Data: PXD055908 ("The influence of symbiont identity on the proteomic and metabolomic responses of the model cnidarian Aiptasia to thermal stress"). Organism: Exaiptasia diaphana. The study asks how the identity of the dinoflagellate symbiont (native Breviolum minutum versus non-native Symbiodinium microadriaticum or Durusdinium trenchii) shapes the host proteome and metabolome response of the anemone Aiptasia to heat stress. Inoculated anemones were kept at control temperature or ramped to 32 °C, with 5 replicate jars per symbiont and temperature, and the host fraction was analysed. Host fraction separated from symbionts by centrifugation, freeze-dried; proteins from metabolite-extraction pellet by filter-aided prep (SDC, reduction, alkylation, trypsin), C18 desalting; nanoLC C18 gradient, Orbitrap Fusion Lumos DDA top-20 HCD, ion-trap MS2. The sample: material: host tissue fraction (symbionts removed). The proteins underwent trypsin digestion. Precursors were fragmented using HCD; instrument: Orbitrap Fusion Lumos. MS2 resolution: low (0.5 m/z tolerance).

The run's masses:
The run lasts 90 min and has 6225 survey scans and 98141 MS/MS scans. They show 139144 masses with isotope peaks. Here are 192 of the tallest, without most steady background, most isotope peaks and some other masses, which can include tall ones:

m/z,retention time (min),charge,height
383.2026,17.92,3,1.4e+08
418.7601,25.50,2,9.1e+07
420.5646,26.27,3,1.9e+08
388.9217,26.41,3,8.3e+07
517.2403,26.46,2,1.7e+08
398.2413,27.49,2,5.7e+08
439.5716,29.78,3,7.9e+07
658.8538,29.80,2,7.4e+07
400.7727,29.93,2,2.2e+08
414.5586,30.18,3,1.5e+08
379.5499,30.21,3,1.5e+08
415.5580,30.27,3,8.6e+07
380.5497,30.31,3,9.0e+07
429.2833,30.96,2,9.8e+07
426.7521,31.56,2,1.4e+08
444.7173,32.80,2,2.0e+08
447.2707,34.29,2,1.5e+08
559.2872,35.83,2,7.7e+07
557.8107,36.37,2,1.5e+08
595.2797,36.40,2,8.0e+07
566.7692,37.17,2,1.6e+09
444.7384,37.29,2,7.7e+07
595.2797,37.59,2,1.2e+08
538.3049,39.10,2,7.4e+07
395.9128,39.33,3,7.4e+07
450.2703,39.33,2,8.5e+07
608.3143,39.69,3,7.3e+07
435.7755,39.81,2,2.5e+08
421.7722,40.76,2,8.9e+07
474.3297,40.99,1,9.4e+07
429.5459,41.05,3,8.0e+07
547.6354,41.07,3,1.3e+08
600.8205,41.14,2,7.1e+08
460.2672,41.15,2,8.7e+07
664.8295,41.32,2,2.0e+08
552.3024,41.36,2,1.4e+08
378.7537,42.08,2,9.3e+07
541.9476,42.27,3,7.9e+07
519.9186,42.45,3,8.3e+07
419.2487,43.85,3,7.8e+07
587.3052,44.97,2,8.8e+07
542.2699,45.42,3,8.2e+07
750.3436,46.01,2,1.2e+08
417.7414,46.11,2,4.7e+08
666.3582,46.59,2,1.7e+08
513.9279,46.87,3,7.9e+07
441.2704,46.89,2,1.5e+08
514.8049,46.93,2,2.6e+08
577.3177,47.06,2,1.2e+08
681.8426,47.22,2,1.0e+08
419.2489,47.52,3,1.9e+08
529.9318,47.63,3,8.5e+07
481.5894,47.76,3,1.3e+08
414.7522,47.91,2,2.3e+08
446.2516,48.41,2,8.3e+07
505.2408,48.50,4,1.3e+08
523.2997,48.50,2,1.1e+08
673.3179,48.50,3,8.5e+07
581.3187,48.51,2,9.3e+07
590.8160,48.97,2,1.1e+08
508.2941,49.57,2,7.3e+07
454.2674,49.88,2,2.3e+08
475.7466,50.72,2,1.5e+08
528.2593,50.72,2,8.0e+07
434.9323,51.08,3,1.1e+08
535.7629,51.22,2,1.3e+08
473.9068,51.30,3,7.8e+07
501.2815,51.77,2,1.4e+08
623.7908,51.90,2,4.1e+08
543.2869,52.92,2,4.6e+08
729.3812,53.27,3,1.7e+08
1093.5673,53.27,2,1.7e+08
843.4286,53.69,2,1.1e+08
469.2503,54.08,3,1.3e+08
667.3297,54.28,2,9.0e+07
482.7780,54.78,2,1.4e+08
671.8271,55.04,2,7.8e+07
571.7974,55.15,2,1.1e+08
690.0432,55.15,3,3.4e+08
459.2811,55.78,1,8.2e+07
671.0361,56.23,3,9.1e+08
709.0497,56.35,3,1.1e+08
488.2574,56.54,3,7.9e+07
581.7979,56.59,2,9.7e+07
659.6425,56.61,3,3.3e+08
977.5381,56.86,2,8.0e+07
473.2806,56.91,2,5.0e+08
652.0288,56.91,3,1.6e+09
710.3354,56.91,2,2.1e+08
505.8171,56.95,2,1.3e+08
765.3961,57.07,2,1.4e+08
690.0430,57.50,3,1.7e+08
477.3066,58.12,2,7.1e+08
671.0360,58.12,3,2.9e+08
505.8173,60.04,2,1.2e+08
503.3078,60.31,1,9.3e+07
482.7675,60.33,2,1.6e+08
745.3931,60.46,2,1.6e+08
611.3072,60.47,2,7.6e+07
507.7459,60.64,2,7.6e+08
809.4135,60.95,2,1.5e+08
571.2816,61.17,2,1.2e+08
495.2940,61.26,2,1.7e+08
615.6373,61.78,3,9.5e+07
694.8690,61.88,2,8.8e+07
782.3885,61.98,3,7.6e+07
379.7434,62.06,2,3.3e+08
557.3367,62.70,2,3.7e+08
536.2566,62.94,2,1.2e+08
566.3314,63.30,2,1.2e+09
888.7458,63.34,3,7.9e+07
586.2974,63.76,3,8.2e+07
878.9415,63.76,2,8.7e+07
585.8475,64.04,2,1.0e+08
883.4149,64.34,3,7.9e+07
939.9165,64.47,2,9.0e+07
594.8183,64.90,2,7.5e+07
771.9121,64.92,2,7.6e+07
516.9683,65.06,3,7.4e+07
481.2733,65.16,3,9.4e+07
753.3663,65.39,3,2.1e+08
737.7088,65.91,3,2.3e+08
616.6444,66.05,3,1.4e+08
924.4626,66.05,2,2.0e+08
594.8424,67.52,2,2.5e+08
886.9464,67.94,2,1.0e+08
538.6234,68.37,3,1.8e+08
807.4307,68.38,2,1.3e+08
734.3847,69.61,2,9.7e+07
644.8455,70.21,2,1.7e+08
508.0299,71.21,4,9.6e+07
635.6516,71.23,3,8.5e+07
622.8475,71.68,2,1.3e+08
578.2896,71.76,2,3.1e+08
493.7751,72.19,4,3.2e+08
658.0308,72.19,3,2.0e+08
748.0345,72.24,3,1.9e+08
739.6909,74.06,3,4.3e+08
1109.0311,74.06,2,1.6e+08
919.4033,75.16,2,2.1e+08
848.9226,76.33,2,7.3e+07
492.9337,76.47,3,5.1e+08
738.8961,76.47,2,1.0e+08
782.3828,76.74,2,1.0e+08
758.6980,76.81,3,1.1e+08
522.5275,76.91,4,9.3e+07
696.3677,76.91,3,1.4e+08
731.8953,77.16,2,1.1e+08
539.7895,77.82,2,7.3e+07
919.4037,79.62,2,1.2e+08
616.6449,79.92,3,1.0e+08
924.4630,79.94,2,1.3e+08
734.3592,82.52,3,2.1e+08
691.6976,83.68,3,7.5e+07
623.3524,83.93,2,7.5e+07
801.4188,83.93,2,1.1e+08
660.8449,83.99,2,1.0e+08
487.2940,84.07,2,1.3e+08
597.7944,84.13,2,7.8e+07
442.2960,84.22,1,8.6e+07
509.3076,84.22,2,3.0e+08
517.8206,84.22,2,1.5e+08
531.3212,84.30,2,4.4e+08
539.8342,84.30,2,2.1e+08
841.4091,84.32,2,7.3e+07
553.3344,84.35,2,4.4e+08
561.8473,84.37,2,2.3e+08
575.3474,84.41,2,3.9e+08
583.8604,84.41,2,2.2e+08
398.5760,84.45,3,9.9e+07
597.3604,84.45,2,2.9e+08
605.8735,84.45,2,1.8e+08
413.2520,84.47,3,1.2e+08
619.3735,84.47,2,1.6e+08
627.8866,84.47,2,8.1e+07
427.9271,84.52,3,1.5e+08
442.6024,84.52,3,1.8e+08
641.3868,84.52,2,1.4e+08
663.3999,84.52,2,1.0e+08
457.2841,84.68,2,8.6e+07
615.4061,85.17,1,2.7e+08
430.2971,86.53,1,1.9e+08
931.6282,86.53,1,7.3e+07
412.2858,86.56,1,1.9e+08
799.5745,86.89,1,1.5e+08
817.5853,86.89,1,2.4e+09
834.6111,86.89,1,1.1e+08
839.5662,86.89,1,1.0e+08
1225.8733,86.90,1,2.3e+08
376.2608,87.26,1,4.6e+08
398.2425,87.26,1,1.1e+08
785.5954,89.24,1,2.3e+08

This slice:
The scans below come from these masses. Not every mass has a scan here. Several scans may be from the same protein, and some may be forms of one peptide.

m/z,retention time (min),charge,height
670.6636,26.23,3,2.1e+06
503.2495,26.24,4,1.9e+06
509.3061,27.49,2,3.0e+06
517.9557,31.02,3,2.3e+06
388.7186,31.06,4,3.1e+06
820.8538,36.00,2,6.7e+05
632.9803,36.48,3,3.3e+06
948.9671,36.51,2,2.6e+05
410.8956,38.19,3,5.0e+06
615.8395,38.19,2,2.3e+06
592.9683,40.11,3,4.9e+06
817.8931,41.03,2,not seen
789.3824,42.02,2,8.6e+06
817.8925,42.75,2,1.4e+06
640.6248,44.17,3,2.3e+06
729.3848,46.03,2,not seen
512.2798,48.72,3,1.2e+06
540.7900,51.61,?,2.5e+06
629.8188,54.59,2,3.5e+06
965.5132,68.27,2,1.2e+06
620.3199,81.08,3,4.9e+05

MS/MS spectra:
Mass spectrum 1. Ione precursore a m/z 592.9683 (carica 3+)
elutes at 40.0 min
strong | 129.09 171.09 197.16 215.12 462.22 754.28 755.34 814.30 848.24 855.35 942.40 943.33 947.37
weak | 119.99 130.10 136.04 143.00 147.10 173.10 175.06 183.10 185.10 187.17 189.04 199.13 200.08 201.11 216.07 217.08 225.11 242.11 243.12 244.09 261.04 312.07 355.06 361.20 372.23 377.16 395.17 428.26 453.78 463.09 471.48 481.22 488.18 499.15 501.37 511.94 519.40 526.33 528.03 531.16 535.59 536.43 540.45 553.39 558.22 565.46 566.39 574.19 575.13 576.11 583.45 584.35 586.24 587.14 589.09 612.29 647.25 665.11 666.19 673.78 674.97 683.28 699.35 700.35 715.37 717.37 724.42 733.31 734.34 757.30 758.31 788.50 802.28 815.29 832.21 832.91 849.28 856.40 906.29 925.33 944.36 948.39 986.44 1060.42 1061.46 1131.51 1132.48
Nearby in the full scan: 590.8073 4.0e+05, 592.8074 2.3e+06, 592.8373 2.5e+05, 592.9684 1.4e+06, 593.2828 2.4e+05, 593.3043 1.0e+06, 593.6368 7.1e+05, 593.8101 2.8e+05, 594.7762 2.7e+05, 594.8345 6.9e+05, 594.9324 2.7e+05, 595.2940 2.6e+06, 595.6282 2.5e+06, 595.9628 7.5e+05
Annotation:
y1: 147.10
y6: 733.31
y7: 848.24
y8: 947.37
y9: 1060.42
y10: 1131.51
y10(2+): 566.39
y12(2+): 673.78
y13(2+): 724.42
y1-18: 129.09
y5-18: 586.24
b3-18: 312.07
y7 13C: 849.28
y8 13C: 948.39
y9 13C: 1061.46
y10 13C: 1132.48
First choice: LSETSQALVDEEEKAK (0.99)
From: Uncharacterized protein (A0A913XA20)

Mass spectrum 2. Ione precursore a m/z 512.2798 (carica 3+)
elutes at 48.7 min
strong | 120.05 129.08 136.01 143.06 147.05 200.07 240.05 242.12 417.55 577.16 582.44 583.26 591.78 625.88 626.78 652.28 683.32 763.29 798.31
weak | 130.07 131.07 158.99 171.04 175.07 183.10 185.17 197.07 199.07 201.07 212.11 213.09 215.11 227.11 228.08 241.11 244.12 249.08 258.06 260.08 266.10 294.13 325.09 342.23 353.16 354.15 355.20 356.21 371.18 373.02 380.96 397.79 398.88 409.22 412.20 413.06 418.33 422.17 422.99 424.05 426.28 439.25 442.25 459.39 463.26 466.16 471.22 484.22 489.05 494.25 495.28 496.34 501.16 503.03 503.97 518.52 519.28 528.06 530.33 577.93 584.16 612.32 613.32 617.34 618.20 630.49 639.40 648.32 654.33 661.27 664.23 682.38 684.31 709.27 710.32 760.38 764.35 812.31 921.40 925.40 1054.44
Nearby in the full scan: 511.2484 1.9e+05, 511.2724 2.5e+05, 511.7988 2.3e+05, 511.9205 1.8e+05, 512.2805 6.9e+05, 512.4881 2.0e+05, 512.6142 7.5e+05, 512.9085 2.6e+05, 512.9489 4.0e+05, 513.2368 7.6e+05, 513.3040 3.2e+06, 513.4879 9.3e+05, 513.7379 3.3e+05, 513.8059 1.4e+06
Annotation:
y1: 147.05
y3: 412.20
y5: 612.32
y6: 683.32
y6(2+): 342.23
y7: 812.31
y8: 925.40
y9: 1054.44
y9(2+): 528.06
y10(2+): 591.78
y11(2+): 648.32
b2: 240.05
b3: 353.16
y1-18: 129.08
a2: 212.11
y8(2+) or b4-18: 463.26
y6 13C: 684.31
First choice: [Gln->pyro-Glu]-QQIQELEATVHKK (0.99)
From: Uncharacterized protein (A0A913XA20)

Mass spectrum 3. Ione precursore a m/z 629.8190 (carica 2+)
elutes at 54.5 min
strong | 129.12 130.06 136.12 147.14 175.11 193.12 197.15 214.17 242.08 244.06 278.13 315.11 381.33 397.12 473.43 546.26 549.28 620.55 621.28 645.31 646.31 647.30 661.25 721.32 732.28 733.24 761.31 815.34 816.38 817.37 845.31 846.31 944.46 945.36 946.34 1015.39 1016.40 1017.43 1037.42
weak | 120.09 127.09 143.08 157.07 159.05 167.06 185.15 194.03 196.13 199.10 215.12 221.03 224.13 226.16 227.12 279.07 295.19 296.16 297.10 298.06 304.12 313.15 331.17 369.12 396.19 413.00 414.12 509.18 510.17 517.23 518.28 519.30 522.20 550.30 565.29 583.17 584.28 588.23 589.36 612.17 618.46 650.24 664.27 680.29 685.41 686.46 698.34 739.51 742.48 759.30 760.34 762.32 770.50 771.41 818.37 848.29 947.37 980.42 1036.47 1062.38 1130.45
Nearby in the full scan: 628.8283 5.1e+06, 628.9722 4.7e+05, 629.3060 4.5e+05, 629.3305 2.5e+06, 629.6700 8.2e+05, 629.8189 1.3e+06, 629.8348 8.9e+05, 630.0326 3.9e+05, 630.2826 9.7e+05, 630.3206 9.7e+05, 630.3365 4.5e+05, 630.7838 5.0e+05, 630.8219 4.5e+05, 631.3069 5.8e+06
Annotation:
y1: 175.11
y2: 304.12
y4: 546.26
y5: 661.25
y5(2+): 331.17
y6: 732.28
y7: 845.31
y8: 944.46
y9: 1015.39
y10: 1130.45
b2: 244.06
b3: 315.11
b4: 414.12
y1-18: 157.07
b3-18: 297.10
b4-18: 396.19
b4-17: 397.12
b5-18: 509.18
b5-17: 510.17
parent-18(2+): 620.55
y6 13C: 733.24
y7 13C: 846.31
First choice: QDAVIADLEER (0.99)
From: Uncharacterized protein (A0A913XA20)

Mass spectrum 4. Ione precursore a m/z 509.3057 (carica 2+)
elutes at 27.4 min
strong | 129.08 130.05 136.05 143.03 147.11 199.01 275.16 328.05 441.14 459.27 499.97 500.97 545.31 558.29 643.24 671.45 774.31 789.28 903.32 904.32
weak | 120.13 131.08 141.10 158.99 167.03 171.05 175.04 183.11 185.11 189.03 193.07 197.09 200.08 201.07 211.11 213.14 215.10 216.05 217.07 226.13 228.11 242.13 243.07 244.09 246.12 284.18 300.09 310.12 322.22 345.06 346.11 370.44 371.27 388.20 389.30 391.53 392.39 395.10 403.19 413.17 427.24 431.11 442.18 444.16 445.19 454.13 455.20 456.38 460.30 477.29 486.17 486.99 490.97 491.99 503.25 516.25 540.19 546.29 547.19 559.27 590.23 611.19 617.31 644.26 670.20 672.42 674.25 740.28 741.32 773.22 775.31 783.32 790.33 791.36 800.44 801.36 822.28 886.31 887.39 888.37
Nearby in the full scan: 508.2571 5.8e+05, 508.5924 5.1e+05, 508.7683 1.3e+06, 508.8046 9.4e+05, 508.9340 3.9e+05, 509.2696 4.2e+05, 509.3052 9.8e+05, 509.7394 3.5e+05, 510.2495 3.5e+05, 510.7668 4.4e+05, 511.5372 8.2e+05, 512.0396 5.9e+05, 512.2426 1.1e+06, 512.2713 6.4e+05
Annotation:
y1: 147.11
y2: 275.16
y3: 388.20
y4: 459.27
y6: 671.45
y7: 800.44
b2: 217.07
b3: 346.11
y1-18: 129.08
y3-17: 371.27
b2-18: 199.01
b3-18: 328.05
b4-18: 441.14
b5-18: 540.19
a2: 189.03
y5 or b5: 558.29
parent-18(2+): 499.97
y4 13C: 460.30
y6 13C: 672.42
y7 13C: 801.36
First choice: ESELVALKK picked at isotope +1 (0.99)
From: Uncharacterized protein (A0A913XA20)

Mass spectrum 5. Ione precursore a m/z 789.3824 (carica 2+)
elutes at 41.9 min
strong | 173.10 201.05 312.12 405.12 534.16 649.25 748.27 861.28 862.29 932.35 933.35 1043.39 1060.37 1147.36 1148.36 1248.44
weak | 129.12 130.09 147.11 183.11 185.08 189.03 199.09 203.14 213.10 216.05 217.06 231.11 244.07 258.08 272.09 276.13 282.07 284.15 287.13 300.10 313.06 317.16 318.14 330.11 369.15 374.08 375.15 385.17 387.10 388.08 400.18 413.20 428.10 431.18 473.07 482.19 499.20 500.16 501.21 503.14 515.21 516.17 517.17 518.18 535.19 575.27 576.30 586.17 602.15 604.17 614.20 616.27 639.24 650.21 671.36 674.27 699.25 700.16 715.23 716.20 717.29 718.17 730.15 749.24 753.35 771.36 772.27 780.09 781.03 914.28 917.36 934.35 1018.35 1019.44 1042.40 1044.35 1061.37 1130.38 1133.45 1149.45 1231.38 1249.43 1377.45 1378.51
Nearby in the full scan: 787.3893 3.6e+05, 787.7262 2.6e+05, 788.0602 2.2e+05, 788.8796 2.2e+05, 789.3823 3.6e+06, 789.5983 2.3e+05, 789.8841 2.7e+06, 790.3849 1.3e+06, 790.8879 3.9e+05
Relative to scan 1, this peptide measures about 199.13 Da lighter. Recurring here: scan 1's y1. Shifted by that mass: that scan's y6 to 534.16 (y4 here), y7 to 649.25 (y5 here), y8 to 748.27 (y6 here), y9 to 861.28 (y7 here), y10 to 932.35 (y8 here).
Annotation:
y1: 147.11
y2: 276.13
y3: 405.12
y4: 534.16
y5: 649.25
y6: 748.27
y7: 861.28
y8: 932.35
y9: 1060.37
y10: 1147.36
y11: 1248.44
y12: 1377.45
b2: 201.05
b3: 330.11
b4: 431.18
b5: 518.18
b7: 717.29
y1-18: 129.12
y2-18: 258.08
y3-18: 387.10
y4-18: 516.17
y6-18: 730.15
y8-18: 914.28
y9-18: 1042.40
y10-17: 1130.38
b2-18: 183.11
b3-18: 312.12
b4-18: 413.20
b7-18: 699.25
a2: 173.10
y4 13C: 535.19
y5 13C: 650.21
b7 13C: 718.17
y6 13C: 749.24
y7 13C: 862.29
y8 13C: 933.35
y9 13C: 1061.37
y10 13C: 1148.36
y11 13C: 1249.43
y12 13C: 1378.51
First choice: LSETSQALVDEEEK (0.99)
From: Uncharacterized protein (A0A913XA20)

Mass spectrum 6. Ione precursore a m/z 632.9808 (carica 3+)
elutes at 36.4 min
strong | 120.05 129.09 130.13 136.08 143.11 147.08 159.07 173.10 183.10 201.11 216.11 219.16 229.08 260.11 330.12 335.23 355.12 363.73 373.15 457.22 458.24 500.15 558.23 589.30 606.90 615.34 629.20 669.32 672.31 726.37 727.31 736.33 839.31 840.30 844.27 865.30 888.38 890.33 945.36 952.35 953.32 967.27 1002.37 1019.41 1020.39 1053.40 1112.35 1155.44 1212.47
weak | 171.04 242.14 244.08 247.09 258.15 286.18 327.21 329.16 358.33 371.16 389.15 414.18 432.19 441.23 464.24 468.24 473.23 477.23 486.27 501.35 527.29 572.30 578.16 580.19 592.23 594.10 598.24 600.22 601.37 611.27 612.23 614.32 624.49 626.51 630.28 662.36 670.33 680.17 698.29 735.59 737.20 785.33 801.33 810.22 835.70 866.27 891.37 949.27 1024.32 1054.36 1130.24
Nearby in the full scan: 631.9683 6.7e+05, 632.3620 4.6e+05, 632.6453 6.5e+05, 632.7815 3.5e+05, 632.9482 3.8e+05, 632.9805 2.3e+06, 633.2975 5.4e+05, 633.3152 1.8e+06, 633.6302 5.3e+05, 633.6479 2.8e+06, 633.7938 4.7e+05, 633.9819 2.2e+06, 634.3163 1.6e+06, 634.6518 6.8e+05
Annotation:
y1: 147.08
y2: 260.11
y3: 389.15
y5: 589.30
y6: 736.33
y7: 865.30
y8: 952.35
y9: 1053.40
y9(2+): 527.29
b2: 216.11
b5: 500.15
b6: 629.20
b8: 844.27
b9: 945.36
b9(2+): 473.23
y1-18: 129.09
y2-18: 242.14
y3-18: 371.16
b6-18: 611.27
b6-17: 612.23
b9-18(2+): 464.24
y5-17 or b11-18(2+): 572.30
b7-18 or b13(2+): 698.29
b6 13C: 630.28
y6 13C: 737.20
y8 13C: 953.32
y9 13C: 1054.36
First choice: SKGNLESQTSEM[Oxidation]SIEIK (0.99)
From: Uncharacterized protein (A0A913XA20)

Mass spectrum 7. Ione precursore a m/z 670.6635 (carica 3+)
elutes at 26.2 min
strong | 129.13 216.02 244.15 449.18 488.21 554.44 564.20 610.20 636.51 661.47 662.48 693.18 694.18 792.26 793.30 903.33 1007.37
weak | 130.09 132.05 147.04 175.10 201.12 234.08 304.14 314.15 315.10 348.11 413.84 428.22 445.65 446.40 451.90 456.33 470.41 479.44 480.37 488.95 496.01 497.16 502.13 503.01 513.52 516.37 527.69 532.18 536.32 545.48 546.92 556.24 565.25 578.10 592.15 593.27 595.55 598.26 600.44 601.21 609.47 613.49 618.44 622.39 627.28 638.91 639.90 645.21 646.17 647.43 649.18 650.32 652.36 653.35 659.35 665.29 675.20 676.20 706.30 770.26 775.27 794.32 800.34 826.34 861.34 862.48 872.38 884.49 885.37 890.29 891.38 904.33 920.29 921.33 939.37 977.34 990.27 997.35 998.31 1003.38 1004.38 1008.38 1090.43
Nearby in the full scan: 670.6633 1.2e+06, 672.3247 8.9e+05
Annotation:
y1: 147.04
y2: 234.08
y3: 348.11
y4: 449.18
y5: 564.20
y6: 693.18
y7: 792.26
y8: 920.29
y9: 1007.37
y11(2+): 618.44
b5: 646.17
b6: 775.27
b7: 890.29
b7(2+): 445.65
b8: 1003.38
b8(2+): 502.13
b9: 1090.43
b11(2+): 659.35
y1-18: 129.13
y6-18: 675.20
y8-17: 903.33
y5 13C: 565.25
y6 13C: 694.18
y7 13C: 793.30
b7 13C: 891.38
y8-17 13C: 904.33
y8 13C: 921.33
y9 13C: 1008.38
First choice: IKKM[Oxidation]EEDLSQVEDTNSK (0.99)
From: Uncharacterized protein (A0A913XA20)

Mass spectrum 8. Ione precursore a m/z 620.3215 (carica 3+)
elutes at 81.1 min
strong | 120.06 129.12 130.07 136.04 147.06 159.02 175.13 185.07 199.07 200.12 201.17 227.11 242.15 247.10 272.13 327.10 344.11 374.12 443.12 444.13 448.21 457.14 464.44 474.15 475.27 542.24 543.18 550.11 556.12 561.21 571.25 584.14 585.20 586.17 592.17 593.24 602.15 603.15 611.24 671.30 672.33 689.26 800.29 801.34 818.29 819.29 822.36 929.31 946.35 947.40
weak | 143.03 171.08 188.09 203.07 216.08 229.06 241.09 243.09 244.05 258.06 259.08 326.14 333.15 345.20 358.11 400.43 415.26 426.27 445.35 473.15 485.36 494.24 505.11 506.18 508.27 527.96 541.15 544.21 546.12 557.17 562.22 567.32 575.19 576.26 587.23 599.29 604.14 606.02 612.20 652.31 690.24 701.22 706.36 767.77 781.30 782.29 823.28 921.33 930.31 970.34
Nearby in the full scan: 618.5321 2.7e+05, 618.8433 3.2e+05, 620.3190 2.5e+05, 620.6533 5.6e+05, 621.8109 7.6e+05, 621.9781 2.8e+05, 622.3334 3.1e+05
Annotation:
y1: 147.06
y3: 333.15
y4: 448.21
y5: 561.21
y6: 689.26
y7: 818.29
y8: 946.35
y14(2+): 822.36
b2: 216.08
b3: 344.11
b4: 443.12
b5: 542.24
b6: 671.30
b7: 800.29
b8(2+): 457.14
b12(2+): 706.36
y2-17: 229.06
b7-18: 782.29
b4 13C: 444.13
y6 13C: 690.24
b7 13C: 801.34
y7 13C: 819.29
y8 13C: 947.40
First choice: [Carbamidomethyl]-SAQVVEELQEQLDSVK (0.55)
From: Uncharacterized protein (A0A913XA20), if the peptide is right

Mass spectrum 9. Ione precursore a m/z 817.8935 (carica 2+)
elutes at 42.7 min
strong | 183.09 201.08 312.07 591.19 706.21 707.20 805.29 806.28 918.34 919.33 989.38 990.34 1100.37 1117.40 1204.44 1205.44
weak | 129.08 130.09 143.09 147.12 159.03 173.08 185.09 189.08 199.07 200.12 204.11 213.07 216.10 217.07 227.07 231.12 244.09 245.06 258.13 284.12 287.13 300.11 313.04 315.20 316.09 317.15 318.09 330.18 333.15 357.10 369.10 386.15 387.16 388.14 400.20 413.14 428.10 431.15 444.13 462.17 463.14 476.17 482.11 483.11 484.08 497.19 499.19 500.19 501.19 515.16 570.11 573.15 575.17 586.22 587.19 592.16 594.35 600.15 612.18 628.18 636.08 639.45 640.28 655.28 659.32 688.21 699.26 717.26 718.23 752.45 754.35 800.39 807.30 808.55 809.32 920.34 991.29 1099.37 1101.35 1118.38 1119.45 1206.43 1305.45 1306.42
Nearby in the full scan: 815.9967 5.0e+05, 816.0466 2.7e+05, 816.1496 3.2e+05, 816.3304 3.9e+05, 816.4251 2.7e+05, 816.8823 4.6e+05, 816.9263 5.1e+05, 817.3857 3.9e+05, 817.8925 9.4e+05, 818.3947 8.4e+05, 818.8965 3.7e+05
Compared with scan 5, this peptide measures about 57.02 Da heavier. Recurring here: that scan's b2, b3, b4, b7 and y1. Moved by the same mass: that scan's y2 to 333.15, y3 to 462.17, y4 to 591.19, y5 to 706.21, y6 to 805.29.
Annotation:
y1: 147.12
y2: 333.15
y3: 462.17
y4: 591.19
y5: 706.21
y6: 805.29
y7: 918.34
y8: 989.38
y9: 1117.40
y10: 1204.44
y11: 1305.45
b2: 201.08
b3: 330.18
b4: 431.15
b7: 717.26
y1-18: 129.08
y3-18: 444.13
y4-18: 573.15
y5-18: 688.21
b2-18: 183.09
b3-18: 312.07
b4-18: 413.14
b6-18: 628.18
b7-18: 699.26
a2: 173.08
y3 13C: 463.14
y4 13C: 592.16
y5 13C: 707.20
y6 13C: 806.28
y7 13C: 919.33
y8 13C: 990.34
y9 13C: 1118.38
y10 13C: 1205.44
y11 13C: 1306.42
First choice: LSETSQALVDEEE[Carbamidomethyl]K (0.75)
From: Uncharacterized protein (A0A913XA20), if the peptide is right

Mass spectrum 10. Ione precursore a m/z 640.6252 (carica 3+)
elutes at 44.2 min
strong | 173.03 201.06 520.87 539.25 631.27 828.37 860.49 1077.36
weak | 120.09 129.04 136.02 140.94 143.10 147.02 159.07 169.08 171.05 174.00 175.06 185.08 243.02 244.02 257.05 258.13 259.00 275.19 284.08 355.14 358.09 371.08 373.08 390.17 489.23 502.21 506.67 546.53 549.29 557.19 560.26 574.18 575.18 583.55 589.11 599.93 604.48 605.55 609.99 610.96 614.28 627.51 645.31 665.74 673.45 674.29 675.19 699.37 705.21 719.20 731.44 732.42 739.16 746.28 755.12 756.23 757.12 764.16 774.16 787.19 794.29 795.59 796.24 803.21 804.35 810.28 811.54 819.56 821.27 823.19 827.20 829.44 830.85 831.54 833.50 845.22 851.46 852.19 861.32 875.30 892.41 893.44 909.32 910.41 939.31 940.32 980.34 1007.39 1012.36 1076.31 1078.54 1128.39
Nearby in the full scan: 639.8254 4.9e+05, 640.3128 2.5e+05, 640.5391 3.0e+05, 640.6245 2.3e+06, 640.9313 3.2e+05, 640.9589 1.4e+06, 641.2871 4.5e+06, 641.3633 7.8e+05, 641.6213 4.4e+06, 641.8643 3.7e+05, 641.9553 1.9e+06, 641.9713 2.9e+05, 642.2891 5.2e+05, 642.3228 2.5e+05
Annotation:
y6: 739.16
y7: 810.28
y8: 939.31
y9: 1076.31
y9(2+): 539.25
y11(2+): 609.99
y13(2+): 731.44
y15(2+): 860.49
b2: 201.06
b7-18: 755.12
b7-17: 756.23
a2: 173.03
y10(2+) or y15(3+): 574.18
y12(2+) or a6: 674.29
imm. F: 120.09
b7-17 13C: 757.12
First choice: SLEENEAAHEAAM[Oxidation]AQFR (0.99)
From: Uncharacterized protein (A0A913XA20)

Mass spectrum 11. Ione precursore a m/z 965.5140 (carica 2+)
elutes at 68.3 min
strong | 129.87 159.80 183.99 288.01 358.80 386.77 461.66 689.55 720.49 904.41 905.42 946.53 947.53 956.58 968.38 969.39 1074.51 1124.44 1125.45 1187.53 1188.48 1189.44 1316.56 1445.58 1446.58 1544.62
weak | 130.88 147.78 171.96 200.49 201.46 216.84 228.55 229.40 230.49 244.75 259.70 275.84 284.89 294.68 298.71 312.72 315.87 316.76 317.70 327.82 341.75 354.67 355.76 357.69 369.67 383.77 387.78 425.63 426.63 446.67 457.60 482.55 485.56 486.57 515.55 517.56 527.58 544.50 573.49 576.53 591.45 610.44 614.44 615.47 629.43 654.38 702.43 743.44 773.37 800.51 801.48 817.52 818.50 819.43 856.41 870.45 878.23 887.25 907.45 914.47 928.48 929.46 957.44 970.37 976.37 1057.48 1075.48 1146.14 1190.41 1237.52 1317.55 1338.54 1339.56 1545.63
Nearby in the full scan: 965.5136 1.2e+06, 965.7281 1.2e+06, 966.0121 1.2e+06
Annotation:
y7: 817.52
y8: 946.53
y9: 1074.51
y10: 1187.53
y11: 1316.56
y12: 1445.58
y13: 1544.62
b7: 743.44
b8: 856.41
y9-17: 1057.48
parent-18(2+): 956.58
y9 13C: 1075.48
y11 13C: 1317.55
y12 13C: 1446.58
y13 13C: 1545.63
First choice: SAQVVEELQEQLDSVKK (0.99)
From: Uncharacterized protein (A0A913XA20)

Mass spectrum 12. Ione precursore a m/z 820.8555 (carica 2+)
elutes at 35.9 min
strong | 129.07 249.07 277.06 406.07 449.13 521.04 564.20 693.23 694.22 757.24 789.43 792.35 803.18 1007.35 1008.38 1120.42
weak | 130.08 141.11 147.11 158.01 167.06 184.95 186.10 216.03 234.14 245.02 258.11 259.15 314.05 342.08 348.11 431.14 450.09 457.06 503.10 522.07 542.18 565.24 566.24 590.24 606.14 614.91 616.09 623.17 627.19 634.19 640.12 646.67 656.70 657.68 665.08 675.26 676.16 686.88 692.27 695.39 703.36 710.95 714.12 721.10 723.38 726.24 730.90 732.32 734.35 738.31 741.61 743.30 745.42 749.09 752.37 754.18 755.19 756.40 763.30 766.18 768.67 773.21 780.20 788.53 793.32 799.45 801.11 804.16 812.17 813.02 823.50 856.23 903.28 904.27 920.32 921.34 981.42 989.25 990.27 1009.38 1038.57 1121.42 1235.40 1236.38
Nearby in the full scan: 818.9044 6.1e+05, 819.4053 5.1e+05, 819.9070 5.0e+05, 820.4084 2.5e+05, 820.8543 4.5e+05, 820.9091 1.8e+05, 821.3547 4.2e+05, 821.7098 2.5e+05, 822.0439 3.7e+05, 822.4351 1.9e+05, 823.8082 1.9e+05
Compared with scan 7, this peptide measures about 369.27 Da lighter. Recurring here: that scan's y2, y3, y4, y5, y6, y7, y8 and y9. Moved by the same mass: that scan's b5 to 277.06 (b2 here), b6 to 406.07 (b3 here), b7 to 521.04 (b4 here), b8 to 634.19 (b5 here), b9 to 721.10 (b6 here).
Annotation:
y1: 147.11
y2: 234.14
y3: 348.11
y4: 449.13
y5: 564.20
y6: 693.23
y7: 792.35
y8: 920.32
y9: 1007.35
y10: 1120.42
y11: 1235.40
b2: 277.06
b3: 406.07
b4: 521.04
b5: 634.19
b6: 721.10
y1-18: 129.07
y2-18: 216.03
y4-18: 431.14
y6-18: 675.26
b4-18: 503.10
a2: 249.07
a5: 606.14
y5 13C: 565.24
y6 13C: 694.22
y7 13C: 793.32
y9 13C: 1008.38
y10 13C: 1121.42
y11 13C: 1236.38
First choice: M[Oxidation]EEDLSQVEDTNSK (0.99)
From: Uncharacterized protein (A0A913XA20)

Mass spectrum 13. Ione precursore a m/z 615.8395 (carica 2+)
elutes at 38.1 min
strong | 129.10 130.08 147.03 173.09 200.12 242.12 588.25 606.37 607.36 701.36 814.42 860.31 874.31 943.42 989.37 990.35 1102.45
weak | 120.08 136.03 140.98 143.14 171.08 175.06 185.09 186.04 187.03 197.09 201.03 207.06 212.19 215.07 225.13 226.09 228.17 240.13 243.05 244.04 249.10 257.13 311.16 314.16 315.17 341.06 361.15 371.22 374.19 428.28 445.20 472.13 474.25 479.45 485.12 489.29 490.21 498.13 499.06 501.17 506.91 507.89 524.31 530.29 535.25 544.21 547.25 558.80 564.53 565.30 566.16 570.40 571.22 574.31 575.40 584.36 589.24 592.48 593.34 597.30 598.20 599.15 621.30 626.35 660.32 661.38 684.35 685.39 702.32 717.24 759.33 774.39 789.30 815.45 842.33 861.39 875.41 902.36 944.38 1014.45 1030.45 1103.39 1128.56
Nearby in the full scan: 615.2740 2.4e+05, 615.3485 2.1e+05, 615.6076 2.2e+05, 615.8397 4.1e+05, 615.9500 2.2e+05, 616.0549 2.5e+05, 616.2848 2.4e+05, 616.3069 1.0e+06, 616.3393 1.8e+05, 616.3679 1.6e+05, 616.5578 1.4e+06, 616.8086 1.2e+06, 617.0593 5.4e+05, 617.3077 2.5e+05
Annotation:
y1: 175.06
y3: 361.15
y5: 547.25
y6: 660.32
y7: 789.30
y8: 860.31
y9: 989.37
y10: 1102.45
b2: 242.12
b3: 371.22
b5: 571.22
b6: 684.35
y2-18: 244.04
b2-17: 225.13
y6 13C: 661.38
y8 13C: 861.39
y9 13C: 990.35
y10 13C: 1103.39
First choice: KLEAELADVSR (0.99)
From: Uncharacterized protein (A0A913XA20)

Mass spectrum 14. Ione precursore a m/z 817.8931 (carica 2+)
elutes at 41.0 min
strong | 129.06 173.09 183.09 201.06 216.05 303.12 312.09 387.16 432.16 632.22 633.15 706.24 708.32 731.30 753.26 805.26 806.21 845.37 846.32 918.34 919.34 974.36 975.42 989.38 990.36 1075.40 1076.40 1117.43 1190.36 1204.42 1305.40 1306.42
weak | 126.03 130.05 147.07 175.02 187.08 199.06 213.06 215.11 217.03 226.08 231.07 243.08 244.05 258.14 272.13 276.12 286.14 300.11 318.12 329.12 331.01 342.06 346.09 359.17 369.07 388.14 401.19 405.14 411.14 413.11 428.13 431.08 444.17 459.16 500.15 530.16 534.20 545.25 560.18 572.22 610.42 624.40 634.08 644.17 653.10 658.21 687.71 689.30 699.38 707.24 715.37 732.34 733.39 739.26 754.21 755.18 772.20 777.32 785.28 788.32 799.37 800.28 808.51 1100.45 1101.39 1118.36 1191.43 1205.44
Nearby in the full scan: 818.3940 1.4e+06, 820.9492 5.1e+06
Against scan 5, this peptide measures about 57.02 Da heavier. The peaks in common include scan 5's b2, b4, y1, y2, y3 and y4. Shifted by that mass: scan 5's y5 to 706.24, y6 to 805.26, y7 to 918.34, y8 to 989.38, y9 to 1117.43.
Annotation:
y1: 147.07
y2: 276.12
y3: 405.14
y4: 534.20
y5: 706.24
y6: 805.26
y7: 918.34
y8: 989.38
y9: 1117.43
y10: 1204.42
y11: 1305.40
b2: 201.06
b4: 431.08
y1-18: 129.06
y9-17: 1100.45
b2-18: 183.09
b3-18: 312.09
b4-18: 413.11
b5-18: 500.15
a2: 173.09
y5 13C: 707.24
y6 13C: 806.21
y7 13C: 919.34
y8 13C: 990.36
y9 13C: 1118.36
y10 13C: 1205.44
y11 13C: 1306.42
First choice: LSETSQALVD[Carbamidomethyl]EEEK (0.85) or LSETSQALVDE[Carbamidomethyl]EEK (0.05)
The peaks do not settle the modification site.
From: Uncharacterized protein (A0A913XA20)

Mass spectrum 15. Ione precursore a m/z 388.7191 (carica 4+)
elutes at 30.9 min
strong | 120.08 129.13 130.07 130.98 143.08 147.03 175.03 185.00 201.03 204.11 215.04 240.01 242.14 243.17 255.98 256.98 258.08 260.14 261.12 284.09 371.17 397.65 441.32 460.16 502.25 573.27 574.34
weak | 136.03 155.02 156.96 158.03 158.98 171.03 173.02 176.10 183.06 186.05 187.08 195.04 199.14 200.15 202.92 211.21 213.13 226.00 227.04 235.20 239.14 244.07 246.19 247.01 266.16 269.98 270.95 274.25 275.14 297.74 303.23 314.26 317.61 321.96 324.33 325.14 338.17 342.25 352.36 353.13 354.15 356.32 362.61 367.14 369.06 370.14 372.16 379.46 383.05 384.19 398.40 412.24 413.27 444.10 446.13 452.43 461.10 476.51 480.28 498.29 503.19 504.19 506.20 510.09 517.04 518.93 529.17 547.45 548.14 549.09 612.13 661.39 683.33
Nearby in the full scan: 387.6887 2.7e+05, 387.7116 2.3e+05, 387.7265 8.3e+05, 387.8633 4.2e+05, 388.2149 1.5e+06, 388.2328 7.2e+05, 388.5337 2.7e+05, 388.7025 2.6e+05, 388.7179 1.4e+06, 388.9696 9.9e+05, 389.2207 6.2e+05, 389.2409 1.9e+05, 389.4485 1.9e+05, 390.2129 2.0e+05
Relative to scan 2, this peptide measures about 17.03 Da heavier. The peaks in common include that scan's y1, y3 and y6. Shifted by that mass: scan 2's b2 to 256.98, b3 to 370.14.
Annotation:
y1: 147.03
y2: 275.14
y3: 412.24
y6: 683.33
b2: 256.98
b3: 370.14
b4: 498.29
b6(2+): 371.17
y1-18 or b2(2+): 129.13
y6(2+) or a3: 342.25
First choice: QQIQELEATVHKK (0.99)
From: Uncharacterized protein (A0A913XA20)

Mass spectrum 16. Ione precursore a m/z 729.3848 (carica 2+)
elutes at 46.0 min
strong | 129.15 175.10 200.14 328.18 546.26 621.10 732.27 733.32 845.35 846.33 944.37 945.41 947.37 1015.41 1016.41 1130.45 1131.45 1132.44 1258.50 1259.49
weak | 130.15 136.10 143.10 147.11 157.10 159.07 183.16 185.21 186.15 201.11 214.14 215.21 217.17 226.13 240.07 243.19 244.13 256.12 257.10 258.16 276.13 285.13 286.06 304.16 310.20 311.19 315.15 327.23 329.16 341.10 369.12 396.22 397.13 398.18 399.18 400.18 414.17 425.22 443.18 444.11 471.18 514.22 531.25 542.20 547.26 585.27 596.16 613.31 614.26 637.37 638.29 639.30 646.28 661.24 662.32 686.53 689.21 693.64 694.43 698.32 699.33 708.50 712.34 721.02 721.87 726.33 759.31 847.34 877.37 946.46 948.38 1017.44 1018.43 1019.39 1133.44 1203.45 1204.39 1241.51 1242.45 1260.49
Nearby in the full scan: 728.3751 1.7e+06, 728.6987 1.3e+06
Compared with scan 3, the neutral mass is about 199.13 Da heavier. Recurring here: scan 3's y2, y4, y5, y6, y7, y8, y9 and y10. Shifted by that mass: that scan's b2 to 443.18 (b4 here), b3 to 514.22 (b5 here), b4 to 613.31 (b6 here).
Annotation:
y1: 175.10
y2: 304.16
y4: 546.26
y5: 661.24
y6: 732.27
y7: 845.35
y8: 944.37
y9: 1015.41
y10: 1130.45
y11: 1258.50
b2: 200.14
b3: 328.18
b4: 443.18
b5: 514.22
b6: 613.31
b7: 726.33
y2-18: 286.06
y11-17: 1241.51
b3-18: 310.20
b3-17: 311.19
b4-18: 425.22
y4 13C: 547.26
b6 13C: 614.26
y5 13C: 662.32
y6 13C: 733.32
y8 13C: 945.41
y9 13C: 1016.41
y10 13C: 1131.45
y11-17 13C: 1242.45
y11 13C: 1259.49
First choice: AKQDAVIADLEER (0.99)
From: Uncharacterized protein (A0A913XA20)

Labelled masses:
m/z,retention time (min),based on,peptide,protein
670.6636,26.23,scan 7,IKKM[Oxidation]EEDLSQVEDTNSK,Uncharacterized protein (A0A913XA20)
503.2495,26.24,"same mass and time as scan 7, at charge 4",IKKM[Oxidation]EEDLSQVEDTNSK,Uncharacterized protein (A0A913XA20)
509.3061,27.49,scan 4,ESELVALKK picked at isotope +1,Uncharacterized protein (A0A913XA20)
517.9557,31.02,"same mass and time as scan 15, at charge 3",QQIQELEATVHKK,Uncharacterized protein (A0A913XA20)
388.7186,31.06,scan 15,QQIQELEATVHKK,Uncharacterized protein (A0A913XA20)
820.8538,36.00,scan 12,M[Oxidation]EEDLSQVEDTNSK,Uncharacterized protein (A0A913XA20)
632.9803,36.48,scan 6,SKGNLESQTSEM[Oxidation]SIEIK,Uncharacterized protein (A0A913XA20)
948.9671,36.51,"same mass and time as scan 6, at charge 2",SKGNLESQTSEM[Oxidation]SIEIK,Uncharacterized protein (A0A913XA20)
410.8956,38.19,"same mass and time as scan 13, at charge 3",KLEAELADVSR,Uncharacterized protein (A0A913XA20)
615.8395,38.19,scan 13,KLEAELADVSR,Uncharacterized protein (A0A913XA20)
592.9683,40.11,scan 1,LSETSQALVDEEEKAK,Uncharacterized protein (A0A913XA20)
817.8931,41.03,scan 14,LSETSQALVD[Carbamidomethyl]EEEK (site uncertain),Uncharacterized protein (A0A913XA20)
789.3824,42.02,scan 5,LSETSQALVDEEEK,Uncharacterized protein (A0A913XA20)
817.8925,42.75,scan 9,LSETSQALVDEEE[Carbamidomethyl]K (uncertain),"Uncharacterized protein (A0A913XA20), if the peptide is right"
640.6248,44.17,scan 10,SLEENEAAHEAAM[Oxidation]AQFR,Uncharacterized protein (A0A913XA20)
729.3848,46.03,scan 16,AKQDAVIADLEER,Uncharacterized protein (A0A913XA20)
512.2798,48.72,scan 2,[Gln->pyro-Glu]-QQIQELEATVHKK,Uncharacterized protein (A0A913XA20)
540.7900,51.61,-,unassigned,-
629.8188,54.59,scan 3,QDAVIADLEER,Uncharacterized protein (A0A913XA20)
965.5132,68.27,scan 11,SAQVVEELQEQLDSVKK,Uncharacterized protein (A0A913XA20)
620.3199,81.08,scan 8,[Carbamidomethyl]-SAQVVEELQEQLDSVK (uncertain),"Uncharacterized protein (A0A913XA20), if the peptide is right"

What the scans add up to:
- Scans 1, 2, 3, 4, 5, 6, 7, 10, 11, 12, 13, 14, 15 and 16: 12 peptides of Uncharacterized protein (A0A913XA20). These scans cover residues 976-992, 1004-1019, 1026-1038, 1055-1065, 1072-1084, 1169-1194, 1197-1213 and 1221-1237 of its 1966 residues. Scans 8 and 9 may belong here too.